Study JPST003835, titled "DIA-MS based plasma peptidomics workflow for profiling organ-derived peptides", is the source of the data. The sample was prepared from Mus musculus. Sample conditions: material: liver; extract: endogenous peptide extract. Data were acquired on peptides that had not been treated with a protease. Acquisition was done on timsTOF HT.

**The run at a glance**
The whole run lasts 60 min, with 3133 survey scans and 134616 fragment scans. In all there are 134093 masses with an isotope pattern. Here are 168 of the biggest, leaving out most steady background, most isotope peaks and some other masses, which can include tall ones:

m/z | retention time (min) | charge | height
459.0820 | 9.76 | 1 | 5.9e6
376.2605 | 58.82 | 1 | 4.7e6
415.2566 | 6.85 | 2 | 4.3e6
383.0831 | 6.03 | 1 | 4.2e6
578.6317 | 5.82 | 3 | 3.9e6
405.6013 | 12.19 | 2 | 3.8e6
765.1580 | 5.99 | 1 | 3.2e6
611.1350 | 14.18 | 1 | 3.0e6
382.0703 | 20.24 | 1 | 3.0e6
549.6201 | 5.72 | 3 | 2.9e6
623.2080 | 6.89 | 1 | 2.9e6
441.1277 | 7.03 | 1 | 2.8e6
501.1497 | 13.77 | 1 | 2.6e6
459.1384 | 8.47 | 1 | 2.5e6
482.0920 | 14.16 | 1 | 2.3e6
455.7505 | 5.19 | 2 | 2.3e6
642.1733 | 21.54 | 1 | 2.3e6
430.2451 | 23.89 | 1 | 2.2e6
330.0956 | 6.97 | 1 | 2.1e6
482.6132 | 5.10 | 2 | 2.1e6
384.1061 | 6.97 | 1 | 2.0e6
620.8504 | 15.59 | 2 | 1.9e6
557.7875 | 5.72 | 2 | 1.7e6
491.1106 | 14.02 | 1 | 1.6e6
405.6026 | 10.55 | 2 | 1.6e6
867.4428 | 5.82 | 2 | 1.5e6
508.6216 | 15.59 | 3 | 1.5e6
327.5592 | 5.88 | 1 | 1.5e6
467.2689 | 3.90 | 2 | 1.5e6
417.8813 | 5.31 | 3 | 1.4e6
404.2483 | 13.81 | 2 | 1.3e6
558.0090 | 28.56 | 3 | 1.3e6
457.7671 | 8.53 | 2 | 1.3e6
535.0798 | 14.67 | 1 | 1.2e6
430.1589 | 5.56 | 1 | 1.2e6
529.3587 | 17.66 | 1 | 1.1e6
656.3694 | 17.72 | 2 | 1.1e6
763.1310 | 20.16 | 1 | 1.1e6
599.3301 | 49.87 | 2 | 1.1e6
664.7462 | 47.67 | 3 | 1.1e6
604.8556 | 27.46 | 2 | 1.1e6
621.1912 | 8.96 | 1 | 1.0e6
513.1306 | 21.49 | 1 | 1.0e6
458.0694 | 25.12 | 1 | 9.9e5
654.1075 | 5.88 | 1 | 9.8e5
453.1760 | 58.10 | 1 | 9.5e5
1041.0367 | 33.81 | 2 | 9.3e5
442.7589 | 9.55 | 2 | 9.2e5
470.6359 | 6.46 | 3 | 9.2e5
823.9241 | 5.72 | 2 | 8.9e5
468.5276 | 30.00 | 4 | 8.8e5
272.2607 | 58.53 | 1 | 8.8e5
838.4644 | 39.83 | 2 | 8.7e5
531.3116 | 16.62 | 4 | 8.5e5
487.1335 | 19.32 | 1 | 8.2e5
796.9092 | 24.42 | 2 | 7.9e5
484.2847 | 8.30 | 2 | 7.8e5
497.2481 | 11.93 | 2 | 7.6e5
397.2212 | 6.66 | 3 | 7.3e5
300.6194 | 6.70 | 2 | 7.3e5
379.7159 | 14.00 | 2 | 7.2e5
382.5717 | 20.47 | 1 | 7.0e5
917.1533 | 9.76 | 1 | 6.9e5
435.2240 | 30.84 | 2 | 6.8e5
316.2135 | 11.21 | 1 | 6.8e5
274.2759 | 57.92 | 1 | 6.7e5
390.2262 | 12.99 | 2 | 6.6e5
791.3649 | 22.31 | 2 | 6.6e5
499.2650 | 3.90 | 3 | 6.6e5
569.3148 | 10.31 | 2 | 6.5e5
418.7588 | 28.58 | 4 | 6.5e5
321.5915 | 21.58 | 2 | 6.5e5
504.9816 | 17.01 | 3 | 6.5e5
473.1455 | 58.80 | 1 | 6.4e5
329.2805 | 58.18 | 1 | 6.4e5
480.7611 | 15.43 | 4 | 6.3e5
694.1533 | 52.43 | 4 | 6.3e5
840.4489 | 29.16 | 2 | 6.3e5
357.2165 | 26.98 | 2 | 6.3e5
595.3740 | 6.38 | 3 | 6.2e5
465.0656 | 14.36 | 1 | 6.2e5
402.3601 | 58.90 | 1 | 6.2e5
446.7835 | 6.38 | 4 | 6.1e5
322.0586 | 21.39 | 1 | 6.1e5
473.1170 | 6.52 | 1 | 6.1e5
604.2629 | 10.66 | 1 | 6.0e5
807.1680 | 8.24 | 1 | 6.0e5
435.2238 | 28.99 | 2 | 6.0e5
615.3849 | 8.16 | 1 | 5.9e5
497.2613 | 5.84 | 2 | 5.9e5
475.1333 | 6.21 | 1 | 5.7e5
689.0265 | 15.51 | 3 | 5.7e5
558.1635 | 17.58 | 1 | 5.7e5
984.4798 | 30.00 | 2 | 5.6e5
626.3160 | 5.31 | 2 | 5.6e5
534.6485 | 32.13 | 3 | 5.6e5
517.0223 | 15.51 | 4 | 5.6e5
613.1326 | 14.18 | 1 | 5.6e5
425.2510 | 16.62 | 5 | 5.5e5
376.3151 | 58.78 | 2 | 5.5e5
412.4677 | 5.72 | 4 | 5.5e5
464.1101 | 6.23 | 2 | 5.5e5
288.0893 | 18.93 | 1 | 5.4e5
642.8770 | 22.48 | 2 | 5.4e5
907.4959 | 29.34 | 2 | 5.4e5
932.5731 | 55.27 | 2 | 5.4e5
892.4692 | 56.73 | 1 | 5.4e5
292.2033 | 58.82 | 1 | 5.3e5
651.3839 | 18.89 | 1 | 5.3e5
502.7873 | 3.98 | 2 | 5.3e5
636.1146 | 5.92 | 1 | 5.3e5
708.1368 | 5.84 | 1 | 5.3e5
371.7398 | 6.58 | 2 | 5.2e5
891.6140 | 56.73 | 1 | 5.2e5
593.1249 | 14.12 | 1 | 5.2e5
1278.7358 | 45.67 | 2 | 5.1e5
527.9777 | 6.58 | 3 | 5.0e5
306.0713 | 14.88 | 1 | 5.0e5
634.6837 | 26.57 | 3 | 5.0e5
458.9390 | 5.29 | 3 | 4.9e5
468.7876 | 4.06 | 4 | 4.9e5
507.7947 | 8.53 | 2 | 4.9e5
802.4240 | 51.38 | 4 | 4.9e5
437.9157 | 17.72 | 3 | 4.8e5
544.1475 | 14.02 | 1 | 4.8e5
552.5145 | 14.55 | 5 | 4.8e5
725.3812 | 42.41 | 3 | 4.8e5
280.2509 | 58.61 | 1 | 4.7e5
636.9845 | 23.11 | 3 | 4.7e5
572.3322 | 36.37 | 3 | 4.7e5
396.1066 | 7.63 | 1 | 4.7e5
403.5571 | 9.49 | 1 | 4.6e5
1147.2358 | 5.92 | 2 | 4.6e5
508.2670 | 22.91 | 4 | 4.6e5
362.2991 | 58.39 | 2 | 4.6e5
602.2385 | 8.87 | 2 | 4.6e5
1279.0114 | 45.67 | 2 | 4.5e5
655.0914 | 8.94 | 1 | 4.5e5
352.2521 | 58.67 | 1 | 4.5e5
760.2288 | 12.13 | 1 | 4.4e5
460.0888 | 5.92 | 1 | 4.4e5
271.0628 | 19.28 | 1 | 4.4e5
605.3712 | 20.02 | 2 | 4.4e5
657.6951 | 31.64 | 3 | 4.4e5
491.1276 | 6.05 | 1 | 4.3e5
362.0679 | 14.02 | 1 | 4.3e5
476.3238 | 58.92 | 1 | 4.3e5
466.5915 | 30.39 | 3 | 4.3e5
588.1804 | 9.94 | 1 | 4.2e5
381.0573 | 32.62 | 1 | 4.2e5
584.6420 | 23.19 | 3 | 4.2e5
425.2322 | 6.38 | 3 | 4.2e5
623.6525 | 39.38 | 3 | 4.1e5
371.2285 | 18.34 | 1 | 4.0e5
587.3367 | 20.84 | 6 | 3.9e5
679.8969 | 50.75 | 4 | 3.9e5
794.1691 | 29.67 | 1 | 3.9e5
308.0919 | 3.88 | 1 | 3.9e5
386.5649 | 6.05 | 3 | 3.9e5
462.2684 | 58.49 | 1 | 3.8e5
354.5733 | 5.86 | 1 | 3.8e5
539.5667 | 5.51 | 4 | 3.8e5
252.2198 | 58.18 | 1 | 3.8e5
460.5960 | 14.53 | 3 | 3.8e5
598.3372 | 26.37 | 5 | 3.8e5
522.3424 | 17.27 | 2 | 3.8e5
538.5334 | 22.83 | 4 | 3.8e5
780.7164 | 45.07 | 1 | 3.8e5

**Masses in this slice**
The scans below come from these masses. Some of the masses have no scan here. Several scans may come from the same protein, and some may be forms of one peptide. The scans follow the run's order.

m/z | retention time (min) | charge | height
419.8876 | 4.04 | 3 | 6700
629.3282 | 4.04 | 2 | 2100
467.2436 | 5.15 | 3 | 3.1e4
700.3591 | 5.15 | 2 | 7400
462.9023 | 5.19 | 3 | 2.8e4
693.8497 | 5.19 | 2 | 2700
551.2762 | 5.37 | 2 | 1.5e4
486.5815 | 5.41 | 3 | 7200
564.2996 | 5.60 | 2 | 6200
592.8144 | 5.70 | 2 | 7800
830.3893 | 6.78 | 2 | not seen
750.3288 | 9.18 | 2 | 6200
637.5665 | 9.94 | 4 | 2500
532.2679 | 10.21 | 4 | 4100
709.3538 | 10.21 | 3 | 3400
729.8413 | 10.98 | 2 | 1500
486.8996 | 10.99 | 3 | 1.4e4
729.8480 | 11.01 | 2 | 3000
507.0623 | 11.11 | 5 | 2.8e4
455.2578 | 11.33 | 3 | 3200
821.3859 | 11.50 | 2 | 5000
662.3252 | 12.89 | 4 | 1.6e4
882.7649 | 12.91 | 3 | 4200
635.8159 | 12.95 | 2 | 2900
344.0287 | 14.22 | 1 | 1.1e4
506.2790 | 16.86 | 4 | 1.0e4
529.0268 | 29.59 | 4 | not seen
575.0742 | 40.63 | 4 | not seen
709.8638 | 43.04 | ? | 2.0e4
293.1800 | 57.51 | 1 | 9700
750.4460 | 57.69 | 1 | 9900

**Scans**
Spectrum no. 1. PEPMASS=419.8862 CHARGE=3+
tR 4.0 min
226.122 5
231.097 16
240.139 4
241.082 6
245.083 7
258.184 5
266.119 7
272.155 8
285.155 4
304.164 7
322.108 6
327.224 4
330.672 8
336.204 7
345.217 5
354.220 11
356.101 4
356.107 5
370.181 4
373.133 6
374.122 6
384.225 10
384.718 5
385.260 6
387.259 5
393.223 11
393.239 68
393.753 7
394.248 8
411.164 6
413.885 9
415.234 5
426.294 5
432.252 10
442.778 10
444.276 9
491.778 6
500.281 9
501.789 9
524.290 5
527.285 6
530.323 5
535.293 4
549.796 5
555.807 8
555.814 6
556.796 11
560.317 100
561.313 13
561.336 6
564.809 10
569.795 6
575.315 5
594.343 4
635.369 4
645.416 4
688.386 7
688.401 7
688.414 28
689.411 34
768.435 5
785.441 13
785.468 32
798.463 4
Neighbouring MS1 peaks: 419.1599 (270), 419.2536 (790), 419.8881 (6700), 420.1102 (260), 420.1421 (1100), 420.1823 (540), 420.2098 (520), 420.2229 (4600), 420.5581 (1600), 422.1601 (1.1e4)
Fragment annotation: a(2) (231.097); b(2)-H2O (241.082); y(4)-NH3++ (272.155); y(2) (304.164); y(5)-NH3++ (336.204); b(3)-H2O (356.107); b(3) (374.122); y(6)-H2O++ (384.225); y(6)-NH3++ (384.718); internal KQK (385.260); y(6)++ (393.239); parent-H2O+++ (413.885); y(3)-NH3 (415.234); y(3) (432.252); y(7)++ (442.778); y(8)-NH3++ (491.778); y(8)++ (500.281); y(9)-H2O++ (555.807); y(4) (560.317); y(9)++ (564.809); y(5) (688.414); y(6)-NH3 (768.435); y(6) (785.468)
Proposed sequence: EEDVPKQKER (0.99)
Protein: Large ribosomal subunit protein bL12m (Mrpl12, Q9DB15)

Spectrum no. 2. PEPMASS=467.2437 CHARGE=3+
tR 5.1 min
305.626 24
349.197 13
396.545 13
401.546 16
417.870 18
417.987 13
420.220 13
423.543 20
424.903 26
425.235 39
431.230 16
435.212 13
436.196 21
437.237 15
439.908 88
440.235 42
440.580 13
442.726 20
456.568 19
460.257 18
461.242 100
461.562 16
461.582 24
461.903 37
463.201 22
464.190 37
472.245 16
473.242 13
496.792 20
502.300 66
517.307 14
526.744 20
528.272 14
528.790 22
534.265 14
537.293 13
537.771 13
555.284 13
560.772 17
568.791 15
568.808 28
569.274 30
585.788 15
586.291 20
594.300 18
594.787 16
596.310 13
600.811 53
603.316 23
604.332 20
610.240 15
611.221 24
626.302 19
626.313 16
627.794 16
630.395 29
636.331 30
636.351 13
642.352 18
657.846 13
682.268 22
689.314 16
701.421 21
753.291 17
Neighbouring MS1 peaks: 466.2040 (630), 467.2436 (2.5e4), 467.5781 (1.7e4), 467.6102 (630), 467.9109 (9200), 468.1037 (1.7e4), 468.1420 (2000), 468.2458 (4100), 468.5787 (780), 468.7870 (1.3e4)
Fragment annotation: b(6)-H2O++ (305.626); y(9)++ (460.257); parent-H2O+++ (461.242); parent-NH3+++ (461.562); b(5)-H2O (463.201); b(5)-NH3 (464.190); y(5) (502.300); y(10)++ (528.790); b(12)-H2O++ (568.791); b(12)-NH3++ (569.274); y(12)++ (600.811); y(13)-CH4SO++ (604.332); b(6)-H2O (610.240); b(6)-NH3 (611.221); b(13)-NH3++ (626.302); y(6) (630.395); y(13)++ (636.331); b(7)-NH3 (682.268); b(8)-NH3 (753.291)
Proposed sequence: QAGSHM[Oxidation]AAKGKANL (0.99)
Protein: Catalase (Cat, P24270)

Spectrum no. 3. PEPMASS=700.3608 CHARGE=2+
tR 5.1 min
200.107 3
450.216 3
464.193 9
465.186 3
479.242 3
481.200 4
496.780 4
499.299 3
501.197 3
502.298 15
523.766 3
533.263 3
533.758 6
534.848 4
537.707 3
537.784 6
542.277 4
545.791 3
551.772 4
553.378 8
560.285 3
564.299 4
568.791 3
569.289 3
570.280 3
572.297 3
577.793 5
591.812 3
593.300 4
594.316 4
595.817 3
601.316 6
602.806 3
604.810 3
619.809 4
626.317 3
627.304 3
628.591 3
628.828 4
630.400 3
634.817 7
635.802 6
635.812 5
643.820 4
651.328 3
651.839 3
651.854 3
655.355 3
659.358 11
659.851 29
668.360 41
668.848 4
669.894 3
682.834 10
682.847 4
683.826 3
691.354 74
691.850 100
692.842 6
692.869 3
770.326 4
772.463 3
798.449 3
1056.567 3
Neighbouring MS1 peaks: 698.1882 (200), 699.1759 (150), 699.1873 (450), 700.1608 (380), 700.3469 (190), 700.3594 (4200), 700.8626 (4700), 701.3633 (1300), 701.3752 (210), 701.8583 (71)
Fragment annotation: b(2) (200.107); b(5)-NH3 (464.193); y(5) (502.298); b(11)-H2O++ (533.263); b(11)-NH3++ (533.758); b(11)++ (542.277); b(12)-H2O++ (568.791); b(12)-NH3++ (569.289); y(11)++ (572.297); b(12)++ (577.793); y(12)-H2O++ (591.812); y(6) (630.400); b(13)++ (634.817); parent-CH4SO++ (668.360); parent-H2O++ (691.354); parent-NH3++ (691.850); b(8) (770.326); y(8) (772.463); y(10) (1056.567)
Proposed sequence: QAGSHM[Oxidation]AAKGKANL (0.99)
Protein: Catalase (Cat, P24270)

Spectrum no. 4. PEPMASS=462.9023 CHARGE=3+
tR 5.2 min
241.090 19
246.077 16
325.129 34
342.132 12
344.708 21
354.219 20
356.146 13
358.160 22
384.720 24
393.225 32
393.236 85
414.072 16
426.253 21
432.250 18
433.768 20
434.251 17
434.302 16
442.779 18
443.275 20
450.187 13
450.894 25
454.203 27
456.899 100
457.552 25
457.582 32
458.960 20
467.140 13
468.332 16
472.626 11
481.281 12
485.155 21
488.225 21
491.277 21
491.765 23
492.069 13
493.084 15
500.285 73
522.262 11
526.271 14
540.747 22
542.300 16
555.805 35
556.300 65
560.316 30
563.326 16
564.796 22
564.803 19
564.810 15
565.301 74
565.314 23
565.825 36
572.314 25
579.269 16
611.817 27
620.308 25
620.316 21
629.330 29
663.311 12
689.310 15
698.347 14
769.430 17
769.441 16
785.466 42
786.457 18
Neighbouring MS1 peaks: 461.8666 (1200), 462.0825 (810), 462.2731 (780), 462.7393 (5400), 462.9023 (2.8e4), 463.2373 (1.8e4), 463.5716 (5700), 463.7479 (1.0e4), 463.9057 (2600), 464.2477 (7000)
Relative to scan 1, the neutral mass is about 129.05 Da heavier. The peaks in common include that scan's y(3), y(4), y(6), y(6)++, y(8)++ and y(9)++.
Fragment annotation: y(5)++ (344.708); y(6)-NH3++ (384.720); y(6)++ (393.236); y(3) (432.250); y(7)-H2O++ (433.768); y(7)-NH3++ (434.251); parent-H2O+++ (456.899); b(4)-H2O (485.155); y(8)-H2O++ (491.277); y(8)-NH3++ (491.765); y(8)++ (500.285); y(4)-H2O (542.300); y(9)-H2O++ (555.805); y(9)-NH3++ (556.300); y(4) (560.316); y(9)++ (564.803); y(10)-H2O++ (620.316); y(10)++ (629.330); y(6) (785.466)
Proposed sequence: EEEDVPKQKER (0.99)
Protein: Large ribosomal subunit protein bL12m (Mrpl12, Q9DB15)

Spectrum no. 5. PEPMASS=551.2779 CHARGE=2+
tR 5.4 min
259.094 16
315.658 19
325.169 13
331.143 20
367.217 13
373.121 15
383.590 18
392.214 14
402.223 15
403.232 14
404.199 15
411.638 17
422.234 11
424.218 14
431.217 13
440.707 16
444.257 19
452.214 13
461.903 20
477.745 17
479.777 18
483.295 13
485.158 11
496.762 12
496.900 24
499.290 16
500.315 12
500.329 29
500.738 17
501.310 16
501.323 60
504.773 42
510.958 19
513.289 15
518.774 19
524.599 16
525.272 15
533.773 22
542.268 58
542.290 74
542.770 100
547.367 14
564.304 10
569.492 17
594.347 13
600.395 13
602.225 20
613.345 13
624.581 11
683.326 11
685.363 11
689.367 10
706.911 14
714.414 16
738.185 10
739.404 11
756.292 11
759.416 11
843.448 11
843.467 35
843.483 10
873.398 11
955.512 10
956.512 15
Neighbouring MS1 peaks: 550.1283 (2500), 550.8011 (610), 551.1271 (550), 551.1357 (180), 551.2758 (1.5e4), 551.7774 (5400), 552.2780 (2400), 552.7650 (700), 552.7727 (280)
Fragment annotation: b(2) (259.094); y(7)++ (422.234); y(8)-H2O++ (477.745); y(4)-NH3 (483.295); b(4)-H2O (485.158); y(4) (500.315); parent-H2O++ (542.268); parent-NH3++ (542.770); b(5) (602.225); y(6) (714.414); y(7) (843.448)
Proposed sequence: EEEDVPKQK (0.85); else something unlisted (0.15)
Protein: Large ribosomal subunit protein bL12m (Mrpl12, Q9DB15)

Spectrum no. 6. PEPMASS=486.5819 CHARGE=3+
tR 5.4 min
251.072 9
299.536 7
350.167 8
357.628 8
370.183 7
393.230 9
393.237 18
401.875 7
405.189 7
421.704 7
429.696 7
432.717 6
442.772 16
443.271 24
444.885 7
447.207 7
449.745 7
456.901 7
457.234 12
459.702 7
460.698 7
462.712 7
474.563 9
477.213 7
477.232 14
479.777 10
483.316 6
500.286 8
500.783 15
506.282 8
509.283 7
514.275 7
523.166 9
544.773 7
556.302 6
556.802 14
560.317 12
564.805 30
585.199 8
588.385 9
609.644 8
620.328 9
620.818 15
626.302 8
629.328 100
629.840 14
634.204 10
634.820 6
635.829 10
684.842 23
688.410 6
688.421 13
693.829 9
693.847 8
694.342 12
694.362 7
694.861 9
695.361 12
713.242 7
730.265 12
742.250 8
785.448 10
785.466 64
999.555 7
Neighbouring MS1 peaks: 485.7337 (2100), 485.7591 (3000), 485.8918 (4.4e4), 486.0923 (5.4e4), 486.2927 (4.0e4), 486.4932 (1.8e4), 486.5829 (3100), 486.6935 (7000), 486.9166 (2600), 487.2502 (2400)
Against scan 4, the neutral mass is about 71.04 Da heavier. Recurring here: scan 4's y(4), y(6), y(6)++, y(8)++, y(9)++ and y(10)++.
Fragment annotation: y(6)++ (393.237); y(7)++ (442.772); y(8)++ (500.286); y(4) (560.317); y(9)++ (564.805); y(10)-H2O++ (620.328); y(10)-NH3++ (620.818); y(10)++ (629.328); y(11)-H2O++ (684.842); y(5) (688.410); y(11)++ (693.847); y(6) (785.466); y(8) (999.555)
Proposed sequence: AEEEDVPKQKER (0.99)
Protein: Large ribosomal subunit protein bL12m (Mrpl12, Q9DB15)

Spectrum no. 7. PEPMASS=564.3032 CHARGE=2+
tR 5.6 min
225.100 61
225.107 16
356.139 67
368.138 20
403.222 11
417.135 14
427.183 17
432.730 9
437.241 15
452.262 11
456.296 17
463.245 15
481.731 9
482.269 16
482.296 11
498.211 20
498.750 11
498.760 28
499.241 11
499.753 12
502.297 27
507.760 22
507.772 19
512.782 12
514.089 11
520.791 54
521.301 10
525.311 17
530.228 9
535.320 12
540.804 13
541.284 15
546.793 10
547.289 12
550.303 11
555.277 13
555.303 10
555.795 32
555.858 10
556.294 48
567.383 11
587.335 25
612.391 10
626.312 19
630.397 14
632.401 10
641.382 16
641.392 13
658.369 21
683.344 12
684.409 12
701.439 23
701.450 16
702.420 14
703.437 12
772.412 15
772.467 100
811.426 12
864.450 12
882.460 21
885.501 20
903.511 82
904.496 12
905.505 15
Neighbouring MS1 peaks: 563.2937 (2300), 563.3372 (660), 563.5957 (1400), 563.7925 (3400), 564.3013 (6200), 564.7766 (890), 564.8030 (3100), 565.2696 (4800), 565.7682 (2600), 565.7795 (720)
Against scan 3, the neutral mass is about 272.12 Da lighter. The peaks in common include scan 3's y(5), y(6) and y(8). Moved by the same mass, divided by the ion's charge: that scan's b(8) to 498.211 (b(5) here), b(13)++ to 498.760 (b(10)++ here).
Fragment annotation: b(2) (225.100); b(3) (356.139); b(4) (427.183); b(9)-H2O++ (432.730); y(9)++ (452.262); b(5) (498.211); b(10)++ (498.760); y(5) (502.297); y(10)++ (520.791); parent-H2O++ (555.303); parent-NH3++ (555.795); b(6) (626.312); y(6) (630.397); b(7) (683.344); y(7)-NH3 (684.409); y(7) (701.439); y(8) (772.467); b(8) (811.426); b(9)-H2O (864.450); b(9) (882.460); y(9) (903.511)
Proposed sequence: SHMAAKGKANL (0.99)
Protein: Catalase (Cat, P24270)

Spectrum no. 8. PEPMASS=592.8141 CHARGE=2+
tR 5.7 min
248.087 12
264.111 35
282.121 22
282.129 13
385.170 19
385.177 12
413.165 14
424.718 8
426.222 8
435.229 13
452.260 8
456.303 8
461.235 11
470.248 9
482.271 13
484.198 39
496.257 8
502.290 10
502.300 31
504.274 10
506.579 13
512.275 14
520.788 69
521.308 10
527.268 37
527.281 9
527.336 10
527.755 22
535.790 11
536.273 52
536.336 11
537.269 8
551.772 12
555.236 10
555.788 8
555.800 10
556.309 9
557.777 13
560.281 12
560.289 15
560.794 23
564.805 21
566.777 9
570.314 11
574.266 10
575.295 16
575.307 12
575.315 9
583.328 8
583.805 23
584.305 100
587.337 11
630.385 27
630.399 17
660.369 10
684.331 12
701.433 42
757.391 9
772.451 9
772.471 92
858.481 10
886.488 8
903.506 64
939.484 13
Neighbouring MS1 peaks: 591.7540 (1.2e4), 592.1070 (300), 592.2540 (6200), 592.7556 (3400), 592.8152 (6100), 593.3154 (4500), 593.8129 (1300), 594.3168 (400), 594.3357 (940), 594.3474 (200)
Relative to scan 7, the neutral mass is about 57.02 Da heavier. The peaks in common include that scan's y(5), y(6), y(7), y(8), y(9), y(9)++ and y(10)++. Moved by the same mass: scan 7's b(2) to 282.121 (b(3) here), b(3) to 413.165 (b(4) here), b(4) to 484.198 (b(5) here), b(5) to 555.236 (b(6) here), b(9) to 939.484 (b(10) here).
Fragment annotation: b(3)-H2O (264.111); b(3) (282.121); a(4) (385.170); b(4) (413.165); y(9)++ (452.260); b(10)++ (470.248); b(5) (484.198); y(5) (502.300); y(10)-NH3++ (512.275); y(10)++ (520.788); b(11)++ (527.268); b(6) (555.236); y(11)-NH3++ (555.788); parent-H2O++ (583.805); parent-NH3++ (584.305); y(6) (630.399); y(7) (701.433); y(8) (772.471); y(9)-NH3 (886.488); y(9) (903.506); b(10) (939.484)
Proposed sequence: GSHMAAKGKANL (0.99)
Protein: Catalase (Cat, P24270)

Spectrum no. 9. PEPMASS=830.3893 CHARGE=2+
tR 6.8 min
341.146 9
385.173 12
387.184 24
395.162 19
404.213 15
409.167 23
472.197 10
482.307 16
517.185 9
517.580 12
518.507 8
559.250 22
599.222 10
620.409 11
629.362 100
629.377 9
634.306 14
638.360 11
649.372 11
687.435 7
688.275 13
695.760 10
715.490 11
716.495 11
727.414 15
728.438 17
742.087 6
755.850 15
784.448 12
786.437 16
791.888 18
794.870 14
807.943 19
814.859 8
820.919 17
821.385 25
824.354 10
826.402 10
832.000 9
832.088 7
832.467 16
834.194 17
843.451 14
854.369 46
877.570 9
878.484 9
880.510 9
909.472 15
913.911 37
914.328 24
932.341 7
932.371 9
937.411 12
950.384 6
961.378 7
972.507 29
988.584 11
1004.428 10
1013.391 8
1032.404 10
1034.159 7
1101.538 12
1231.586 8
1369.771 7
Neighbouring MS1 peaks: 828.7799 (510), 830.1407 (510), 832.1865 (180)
Fragment annotation: b(4)-H2O (341.146); y(3)-NH3 (387.184); y(3) (404.213); internal PKQK (482.307); y(5) (629.362); b(7) (688.275); y(6) (728.438); y(14)++ (794.870); parent-H2O++ (821.385); y(7) (843.451); b(9)-H2O (914.328); b(9) (932.341); y(8) (972.507); b(10)-H2O (1013.391); y(9) (1101.538)
Proposed sequence: ASEAAEEEDVPKQKE (0.99)
Protein: Large ribosomal subunit protein bL12m (Mrpl12, Q9DB15)

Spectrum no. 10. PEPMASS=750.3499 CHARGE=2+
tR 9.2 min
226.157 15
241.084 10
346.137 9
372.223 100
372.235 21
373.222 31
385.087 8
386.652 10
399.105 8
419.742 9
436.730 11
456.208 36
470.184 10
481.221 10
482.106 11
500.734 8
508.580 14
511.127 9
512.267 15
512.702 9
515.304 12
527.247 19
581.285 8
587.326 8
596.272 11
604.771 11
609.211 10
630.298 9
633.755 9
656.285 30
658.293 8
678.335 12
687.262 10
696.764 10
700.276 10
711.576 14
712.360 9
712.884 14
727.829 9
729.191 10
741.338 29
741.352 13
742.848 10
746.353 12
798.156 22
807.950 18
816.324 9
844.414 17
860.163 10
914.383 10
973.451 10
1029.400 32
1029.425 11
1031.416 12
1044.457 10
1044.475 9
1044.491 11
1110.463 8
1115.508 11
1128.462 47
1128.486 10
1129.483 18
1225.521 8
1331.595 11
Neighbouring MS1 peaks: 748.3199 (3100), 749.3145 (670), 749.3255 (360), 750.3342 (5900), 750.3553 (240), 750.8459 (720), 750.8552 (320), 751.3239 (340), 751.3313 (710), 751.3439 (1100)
Fragment annotation: internal PK (226.157); y(3) (372.223); b(5) (456.208); b(6) (527.247); b(7) (656.285); parent-H2O++ (741.338); y(7) (844.414); b(9) (914.383); y(8) (973.451); b(10) (1029.400); y(9) (1044.491); b(11)-H2O (1110.463); y(10) (1115.508); b(11) (1128.462); b(12) (1225.521); y(12) (1331.595)
Proposed sequence: PASEAAEEEDVPKQ (0.99)
Protein: Large ribosomal subunit protein bL12m (Mrpl12, Q9DB15)

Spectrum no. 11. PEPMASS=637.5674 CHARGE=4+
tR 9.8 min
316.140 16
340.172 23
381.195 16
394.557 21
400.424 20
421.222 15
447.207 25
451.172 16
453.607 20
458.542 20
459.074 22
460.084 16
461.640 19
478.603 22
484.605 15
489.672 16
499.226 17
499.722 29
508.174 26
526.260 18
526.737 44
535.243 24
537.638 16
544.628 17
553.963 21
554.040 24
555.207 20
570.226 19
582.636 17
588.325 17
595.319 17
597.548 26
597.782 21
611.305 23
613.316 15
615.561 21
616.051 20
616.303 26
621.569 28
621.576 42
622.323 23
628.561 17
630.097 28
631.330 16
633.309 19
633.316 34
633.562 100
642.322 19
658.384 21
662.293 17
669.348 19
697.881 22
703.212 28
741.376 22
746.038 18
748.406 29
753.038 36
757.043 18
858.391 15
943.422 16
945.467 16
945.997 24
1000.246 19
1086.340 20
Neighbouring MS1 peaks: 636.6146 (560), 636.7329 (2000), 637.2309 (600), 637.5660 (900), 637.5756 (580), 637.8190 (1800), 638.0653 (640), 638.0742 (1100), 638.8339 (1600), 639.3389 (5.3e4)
Fragment annotation: y(10)++ (526.737); parent-CH4SO++++ (621.569); parent-NH3++++ (633.309); b(12)++ (697.881); b(13)++ (748.406)
Proposed sequence: KYNAEKPKNAIHTYTQAGSHM[Oxidation]AA (0.60); else something unlisted (0.40)
Protein: Catalase (Cat, P24270), if the peptide is right

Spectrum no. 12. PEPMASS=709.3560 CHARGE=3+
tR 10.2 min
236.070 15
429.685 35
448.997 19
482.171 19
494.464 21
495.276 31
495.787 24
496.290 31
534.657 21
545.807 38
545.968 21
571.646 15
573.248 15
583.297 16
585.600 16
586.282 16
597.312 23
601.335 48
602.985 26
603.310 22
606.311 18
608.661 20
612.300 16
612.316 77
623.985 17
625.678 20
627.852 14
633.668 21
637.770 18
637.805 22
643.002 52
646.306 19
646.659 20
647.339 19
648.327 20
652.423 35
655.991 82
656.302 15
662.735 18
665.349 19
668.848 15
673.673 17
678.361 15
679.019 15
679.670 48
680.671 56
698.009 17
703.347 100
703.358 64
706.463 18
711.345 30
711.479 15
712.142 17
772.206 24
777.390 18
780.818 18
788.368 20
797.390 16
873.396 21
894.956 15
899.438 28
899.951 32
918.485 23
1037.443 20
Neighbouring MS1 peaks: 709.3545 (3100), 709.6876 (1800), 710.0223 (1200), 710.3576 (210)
Fragment annotation: b(9)++ (495.276); b(10)++ (545.807); y(6) (573.248); b(12)-H2O++ (668.848); parent-H2O+++ (703.347); b(15)-NH3++ (797.390); y(9) (873.396); y(17)++ (899.438)
Proposed sequence: AEKPKNAIHTYTQAGSHMAA (0.90)
Protein: Catalase (Cat, P24270)

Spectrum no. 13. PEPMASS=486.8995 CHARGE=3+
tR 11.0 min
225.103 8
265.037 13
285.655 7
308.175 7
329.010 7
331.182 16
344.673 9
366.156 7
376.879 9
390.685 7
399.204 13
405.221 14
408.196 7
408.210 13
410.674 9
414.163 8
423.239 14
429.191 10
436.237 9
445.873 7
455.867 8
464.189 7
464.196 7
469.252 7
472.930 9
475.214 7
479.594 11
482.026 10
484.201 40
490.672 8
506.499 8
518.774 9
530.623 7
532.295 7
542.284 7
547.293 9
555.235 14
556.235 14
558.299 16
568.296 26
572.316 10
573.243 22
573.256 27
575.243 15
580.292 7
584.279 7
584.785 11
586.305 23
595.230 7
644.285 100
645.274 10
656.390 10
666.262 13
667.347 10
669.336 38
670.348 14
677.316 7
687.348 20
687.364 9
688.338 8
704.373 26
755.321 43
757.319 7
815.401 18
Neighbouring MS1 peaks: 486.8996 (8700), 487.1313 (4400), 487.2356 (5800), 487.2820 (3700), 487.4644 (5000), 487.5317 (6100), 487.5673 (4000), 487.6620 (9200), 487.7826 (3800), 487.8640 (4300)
Fragment annotation: b(7)-H2O++ (399.204); b(4)-H2O (405.221); b(7)++ (408.210); b(4) (423.239); y(4) (429.191); y(6)-H2O (555.235); b(5)-H2O (568.296); y(6) (573.243); b(11)++ (584.279); b(5) (586.305); y(7) (644.285); b(6)-H2O (669.336); b(6) (687.348); y(8)-NH3 (755.321); b(7) (815.401)
Proposed sequence: AIHTYTQAGSHMAA (0.99)
Protein: Catalase (Cat, P24270)

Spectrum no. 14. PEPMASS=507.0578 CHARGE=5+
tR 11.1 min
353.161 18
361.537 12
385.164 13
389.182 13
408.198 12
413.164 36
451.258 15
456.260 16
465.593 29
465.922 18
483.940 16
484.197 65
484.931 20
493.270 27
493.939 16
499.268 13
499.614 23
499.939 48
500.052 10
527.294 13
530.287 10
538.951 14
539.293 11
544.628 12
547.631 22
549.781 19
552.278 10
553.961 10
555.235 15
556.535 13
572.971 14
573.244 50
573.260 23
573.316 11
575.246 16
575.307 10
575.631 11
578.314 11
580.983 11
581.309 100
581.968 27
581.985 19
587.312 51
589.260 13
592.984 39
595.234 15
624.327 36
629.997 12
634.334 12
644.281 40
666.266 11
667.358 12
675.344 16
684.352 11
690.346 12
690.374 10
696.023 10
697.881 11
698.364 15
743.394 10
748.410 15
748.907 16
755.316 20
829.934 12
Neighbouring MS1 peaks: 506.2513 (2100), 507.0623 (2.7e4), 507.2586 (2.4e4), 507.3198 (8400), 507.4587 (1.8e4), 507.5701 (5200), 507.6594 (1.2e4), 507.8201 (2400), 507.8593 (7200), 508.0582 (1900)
Compared with scan 12, the neutral mass is about 405.21 Da heavier. Shared peaks include that scan's y(6). Moved by the same mass, divided by the ion's charge: that scan's b(9)++ to 697.881 (b(12)++ here), b(10)++ to 748.410 (b(13)++ here).
Fragment annotation: b(3)-NH3 (389.182); b(12)+++ (465.593); b(13)+++ (499.268); y(6)-H2O (555.235); y(6) (573.244); b(15)+++ (587.312); b(5)-NH3 (589.260); b(16)+++ (629.997); y(7) (644.281); b(12)++ (697.881); b(13)++ (748.410); b(13)++ iso1 (748.907); y(8)-NH3 (755.316); b(14)++ (829.934)
Proposed sequence: KYNAEKPKNAIHTYTQAGSHMAA (0.90)
Protein: Catalase (Cat, P24270)

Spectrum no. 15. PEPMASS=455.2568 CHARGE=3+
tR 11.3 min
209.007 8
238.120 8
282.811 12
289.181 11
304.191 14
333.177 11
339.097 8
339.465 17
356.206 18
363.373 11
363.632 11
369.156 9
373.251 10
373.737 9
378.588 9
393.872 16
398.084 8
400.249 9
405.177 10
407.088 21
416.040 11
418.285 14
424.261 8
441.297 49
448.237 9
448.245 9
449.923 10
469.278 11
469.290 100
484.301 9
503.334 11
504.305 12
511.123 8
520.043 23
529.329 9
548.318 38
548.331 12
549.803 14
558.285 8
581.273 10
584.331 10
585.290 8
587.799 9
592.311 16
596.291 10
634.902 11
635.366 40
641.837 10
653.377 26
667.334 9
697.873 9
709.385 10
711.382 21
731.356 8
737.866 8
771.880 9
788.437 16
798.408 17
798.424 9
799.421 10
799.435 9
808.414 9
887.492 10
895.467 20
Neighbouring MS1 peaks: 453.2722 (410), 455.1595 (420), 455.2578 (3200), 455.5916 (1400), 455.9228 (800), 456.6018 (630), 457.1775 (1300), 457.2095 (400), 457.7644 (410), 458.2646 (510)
Fragment annotation: y(3) (289.181); b(4) (356.206); y(4)-NH3 (400.249); y(8)++ (448.237); b(5) (469.290); y(5) (548.318); b(6)-H2O (548.331); b(7)-H2O (635.366); b(7) (653.377); y(6) (711.382); y(7) (798.424); b(8)-NH3 (799.421); y(8) (895.467)
Proposed sequence: ARGAIPSYMKAAK (0.99)
Protein: Serine/threonine-protein kinase 38 (Stk38, Q91VJ4)

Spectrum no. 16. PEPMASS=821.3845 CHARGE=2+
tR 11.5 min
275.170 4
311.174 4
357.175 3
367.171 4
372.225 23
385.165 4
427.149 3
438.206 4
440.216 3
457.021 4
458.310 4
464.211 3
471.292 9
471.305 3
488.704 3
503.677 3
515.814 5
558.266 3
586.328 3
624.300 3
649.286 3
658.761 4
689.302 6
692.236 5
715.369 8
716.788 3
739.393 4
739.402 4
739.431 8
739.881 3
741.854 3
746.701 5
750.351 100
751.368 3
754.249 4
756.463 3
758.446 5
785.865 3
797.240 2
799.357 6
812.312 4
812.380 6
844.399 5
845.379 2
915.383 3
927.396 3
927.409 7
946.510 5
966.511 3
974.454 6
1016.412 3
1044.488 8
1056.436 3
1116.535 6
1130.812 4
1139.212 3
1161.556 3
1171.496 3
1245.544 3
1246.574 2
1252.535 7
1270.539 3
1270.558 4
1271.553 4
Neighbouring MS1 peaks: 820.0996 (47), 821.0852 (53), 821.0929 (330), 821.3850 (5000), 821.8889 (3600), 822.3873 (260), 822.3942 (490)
Relative to scan 10, this peptide measures about 142.07 Da heavier. The peaks in common include scan 10's y(3), y(7) and y(9). Moved by the same mass: scan 10's b(9) to 1056.436 (b(11) here), b(10) to 1171.496 (b(12) here), b(11) to 1270.539 (b(13) here).
Fragment annotation: y(2) (275.170); b(4) (311.174); y(3) (372.225); y(4) (471.292); y(10)++ (558.266); y(5) (586.328); y(6) (715.369); y(14)++ (750.351); y(15)++ (785.865); parent-H2O++ (812.380); y(7) (844.399); b(10) (927.409); y(9) (1044.488); b(11) (1056.436); b(12) (1171.496); b(13)-H2O (1252.535); b(13) (1270.539); b(13) iso1 (1271.553)
Proposed sequence: AAPASEAAEEEDVPKQ (0.99)
Protein: Large ribosomal subunit protein bL12m (Mrpl12, Q9DB15)

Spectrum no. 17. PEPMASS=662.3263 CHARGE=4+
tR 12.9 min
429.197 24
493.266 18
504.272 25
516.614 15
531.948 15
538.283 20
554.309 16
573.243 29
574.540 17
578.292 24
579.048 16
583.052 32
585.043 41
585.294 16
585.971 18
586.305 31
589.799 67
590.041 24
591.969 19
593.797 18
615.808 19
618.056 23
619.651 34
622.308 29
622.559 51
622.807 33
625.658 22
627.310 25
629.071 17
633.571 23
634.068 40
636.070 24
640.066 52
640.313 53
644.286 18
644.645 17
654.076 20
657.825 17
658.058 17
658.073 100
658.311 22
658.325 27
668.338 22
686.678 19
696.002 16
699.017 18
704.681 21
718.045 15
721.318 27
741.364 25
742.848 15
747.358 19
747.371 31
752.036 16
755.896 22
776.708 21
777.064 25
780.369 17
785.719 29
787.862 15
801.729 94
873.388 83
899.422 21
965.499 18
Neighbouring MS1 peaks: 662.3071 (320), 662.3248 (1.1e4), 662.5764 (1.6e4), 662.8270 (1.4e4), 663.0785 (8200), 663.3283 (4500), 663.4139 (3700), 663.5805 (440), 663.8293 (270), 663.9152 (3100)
Compared with scan 14, the neutral mass is about 115.02 Da heavier. Shared peaks include that scan's y(6) and y(7). Shifted by that mass, divided by the ion's charge: scan 14's b(15)+++ to 625.658 (b(16)+++ here), b(16)+++ to 668.338 (b(17)+++ here).
Fragment annotation: y(4) (429.197); y(6) (573.243); b(15)+++ (591.969); b(16)+++ (625.658); y(23)++++ (633.571); y(7) (644.286); parent-H2O++++ (657.825); parent-NH3++++ (658.073); parent-NH3++++ iso1 (658.325); b(17)+++ (668.338); b(6) (721.318); y(21)+++ (747.371); b(21)+++ (785.719); y(22)+++ (801.729); y(9) (873.388); y(17)++ (899.422)
Proposed sequence: DKYNAEKPKNAIHTYTQAGSHMAA (0.90)
Protein: Catalase (Cat, P24270)

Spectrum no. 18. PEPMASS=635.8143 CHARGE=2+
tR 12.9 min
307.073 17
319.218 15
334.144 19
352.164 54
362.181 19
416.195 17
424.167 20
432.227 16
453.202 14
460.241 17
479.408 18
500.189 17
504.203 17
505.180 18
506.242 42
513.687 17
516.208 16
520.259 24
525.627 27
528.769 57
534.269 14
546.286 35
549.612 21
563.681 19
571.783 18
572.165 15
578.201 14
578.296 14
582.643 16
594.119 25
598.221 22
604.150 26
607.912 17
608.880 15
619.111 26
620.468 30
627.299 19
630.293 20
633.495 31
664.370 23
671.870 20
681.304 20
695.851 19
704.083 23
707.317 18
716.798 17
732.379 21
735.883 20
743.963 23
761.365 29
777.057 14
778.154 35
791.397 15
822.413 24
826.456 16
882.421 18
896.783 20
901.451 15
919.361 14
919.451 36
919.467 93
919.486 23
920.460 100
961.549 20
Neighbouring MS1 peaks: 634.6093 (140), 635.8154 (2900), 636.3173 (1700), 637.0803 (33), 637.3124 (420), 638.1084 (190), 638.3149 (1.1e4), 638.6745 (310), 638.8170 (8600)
Fragment annotation: b(3) (352.164); y(8)++ (460.241); b(9)++ (506.242); y(9)-NH3++ (520.259); y(9)++ (528.769); y(10)++ (578.296); parent-NH3++ (627.299); y(7) (822.413); y(8)-H2O (901.451); y(8) (919.467)
Proposed sequence: DVHPDYGARIQ (0.99)
Protein: Catalase (Cat, P24270)

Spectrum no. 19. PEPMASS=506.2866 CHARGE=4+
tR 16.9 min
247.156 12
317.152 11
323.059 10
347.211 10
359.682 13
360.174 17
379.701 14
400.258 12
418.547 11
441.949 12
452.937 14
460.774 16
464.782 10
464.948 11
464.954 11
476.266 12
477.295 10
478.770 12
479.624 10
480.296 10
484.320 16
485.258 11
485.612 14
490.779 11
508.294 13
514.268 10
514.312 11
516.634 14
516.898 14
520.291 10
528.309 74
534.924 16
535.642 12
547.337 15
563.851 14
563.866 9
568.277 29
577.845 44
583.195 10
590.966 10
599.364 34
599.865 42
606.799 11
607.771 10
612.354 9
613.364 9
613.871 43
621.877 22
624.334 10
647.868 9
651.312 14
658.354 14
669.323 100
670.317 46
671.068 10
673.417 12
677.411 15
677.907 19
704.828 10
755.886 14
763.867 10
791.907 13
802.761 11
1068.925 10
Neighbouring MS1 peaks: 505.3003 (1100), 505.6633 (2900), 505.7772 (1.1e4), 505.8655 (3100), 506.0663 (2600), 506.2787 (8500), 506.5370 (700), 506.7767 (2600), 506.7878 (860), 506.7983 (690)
Fragment annotation: b(7)++ (379.701); internal VAKT (400.258); b(9)++ (478.770); b(10)++ (528.309); y(14)+++ (535.642); y(4) (568.277); b(11)++ (577.845); b(12)++ (613.364); y(5)-H2O (651.312); y(5) (669.323); b(13)++ (677.411); b(13)++ iso1 (677.907)
Proposed sequence: GGFRPSRVVVVAKTTRYE (0.90)
Protein: NAD kinase 2, mitochondrial (Nadk2, Q8C5H8)

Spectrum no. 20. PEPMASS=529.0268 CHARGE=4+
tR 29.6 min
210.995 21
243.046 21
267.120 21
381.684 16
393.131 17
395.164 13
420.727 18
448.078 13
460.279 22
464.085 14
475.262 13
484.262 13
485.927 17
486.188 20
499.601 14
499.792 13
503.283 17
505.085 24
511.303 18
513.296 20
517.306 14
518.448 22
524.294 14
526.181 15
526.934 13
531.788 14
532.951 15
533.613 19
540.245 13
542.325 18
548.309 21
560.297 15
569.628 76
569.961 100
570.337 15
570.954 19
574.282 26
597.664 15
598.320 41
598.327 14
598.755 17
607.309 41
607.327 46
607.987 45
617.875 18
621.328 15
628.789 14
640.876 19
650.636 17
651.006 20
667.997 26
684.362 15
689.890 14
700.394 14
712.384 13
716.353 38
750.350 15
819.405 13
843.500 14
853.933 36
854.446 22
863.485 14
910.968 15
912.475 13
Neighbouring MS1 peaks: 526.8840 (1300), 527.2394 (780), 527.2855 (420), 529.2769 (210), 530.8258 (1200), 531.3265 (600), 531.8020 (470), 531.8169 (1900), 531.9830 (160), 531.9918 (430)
Fragment annotation: -
Proposed sequence: not identified

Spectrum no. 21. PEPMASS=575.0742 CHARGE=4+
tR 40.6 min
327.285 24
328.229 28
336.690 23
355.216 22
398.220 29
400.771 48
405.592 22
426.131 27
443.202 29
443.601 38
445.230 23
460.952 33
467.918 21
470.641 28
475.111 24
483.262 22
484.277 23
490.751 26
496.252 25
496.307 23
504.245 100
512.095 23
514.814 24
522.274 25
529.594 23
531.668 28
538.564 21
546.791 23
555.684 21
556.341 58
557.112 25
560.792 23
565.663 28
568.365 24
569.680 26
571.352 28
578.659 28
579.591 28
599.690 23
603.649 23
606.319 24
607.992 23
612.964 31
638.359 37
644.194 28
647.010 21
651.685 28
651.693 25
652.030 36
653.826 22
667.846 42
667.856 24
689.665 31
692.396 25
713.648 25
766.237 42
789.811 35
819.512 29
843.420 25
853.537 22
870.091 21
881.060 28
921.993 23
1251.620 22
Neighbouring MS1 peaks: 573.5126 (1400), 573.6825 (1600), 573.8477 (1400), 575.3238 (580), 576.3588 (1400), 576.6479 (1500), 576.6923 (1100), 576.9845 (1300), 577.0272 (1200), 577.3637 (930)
Fragment annotation: y(3)-H2O (328.229); b(11)+++ (445.230); b(8)++ (504.245); b(4) (522.274); b(9)++ (560.792)
Proposed sequence: HLRDQYGHLVNIYTKLLLT (0.60); else something unlisted (0.40)
Protein: Huntingtin-interacting protein 1-related protein (Hip1r, Q9JKY5), if the peptide is right

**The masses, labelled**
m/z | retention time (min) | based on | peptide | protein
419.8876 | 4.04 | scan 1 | EEDVPKQKER | Mrpl12
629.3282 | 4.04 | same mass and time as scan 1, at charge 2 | EEDVPKQKER | Mrpl12
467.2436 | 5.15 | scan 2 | QAGSHM[Oxidation]AAKGKANL | Cat
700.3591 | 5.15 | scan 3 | QAGSHM[Oxidation]AAKGKANL | Cat
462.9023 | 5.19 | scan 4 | EEEDVPKQKER | Mrpl12
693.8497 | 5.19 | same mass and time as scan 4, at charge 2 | EEEDVPKQKER | Mrpl12
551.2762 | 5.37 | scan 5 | EEEDVPKQK | Mrpl12
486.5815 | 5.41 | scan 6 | AEEEDVPKQKER | Mrpl12
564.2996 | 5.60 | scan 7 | SHMAAKGKANL | Cat
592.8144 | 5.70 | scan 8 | GSHMAAKGKANL | Cat
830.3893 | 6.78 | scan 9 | ASEAAEEEDVPKQKE | Mrpl12
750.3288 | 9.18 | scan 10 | PASEAAEEEDVPKQ | Mrpl12
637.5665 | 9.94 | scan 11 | KYNAEKPKNAIHTYTQAGSHM[Oxidation]AA (uncertain) | Cat, if the peptide is right
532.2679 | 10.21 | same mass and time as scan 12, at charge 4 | AEKPKNAIHTYTQAGSHMAA | Cat
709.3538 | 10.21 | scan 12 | AEKPKNAIHTYTQAGSHMAA | Cat
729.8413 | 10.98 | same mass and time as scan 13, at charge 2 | AIHTYTQAGSHMAA | Cat
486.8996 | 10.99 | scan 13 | AIHTYTQAGSHMAA | Cat
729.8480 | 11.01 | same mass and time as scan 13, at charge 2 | AIHTYTQAGSHMAA | Cat
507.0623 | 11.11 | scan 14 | KYNAEKPKNAIHTYTQAGSHMAA | Cat
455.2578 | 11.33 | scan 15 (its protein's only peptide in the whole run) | ARGAIPSYMKAAK | Stk38 (rests on one peptide)
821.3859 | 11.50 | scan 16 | AAPASEAAEEEDVPKQ | Mrpl12
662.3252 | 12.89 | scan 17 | DKYNAEKPKNAIHTYTQAGSHMAA | Cat
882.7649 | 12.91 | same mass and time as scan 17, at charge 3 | DKYNAEKPKNAIHTYTQAGSHMAA | Cat
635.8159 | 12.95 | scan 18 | DVHPDYGARIQ | Cat
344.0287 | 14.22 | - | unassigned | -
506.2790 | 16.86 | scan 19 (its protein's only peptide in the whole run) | GGFRPSRVVVVAKTTRYE | Nadk2 (rests on one peptide)
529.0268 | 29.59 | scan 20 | unassigned | -
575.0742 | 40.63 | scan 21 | HLRDQYGHLVNIYTKLLLT (uncertain) | Hip1r, if the peptide is right
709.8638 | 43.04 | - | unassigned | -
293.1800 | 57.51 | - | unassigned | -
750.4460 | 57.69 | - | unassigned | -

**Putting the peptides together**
- Scans 1, 4, 5, 6, 9, 10 and 16: 7 peptides of Large ribosomal subunit protein bL12m (Mrpl12, Q9DB15). These scans cover residues 112-130 of its 201 residues.
- Scans 2, 3, 7, 8, 12, 13, 14, 17 and 18: 8 peptides of Catalase (Cat, P24270). These scans cover residues 484-494 and 498-527 of its 527 residues. Scan 11 may belong here too.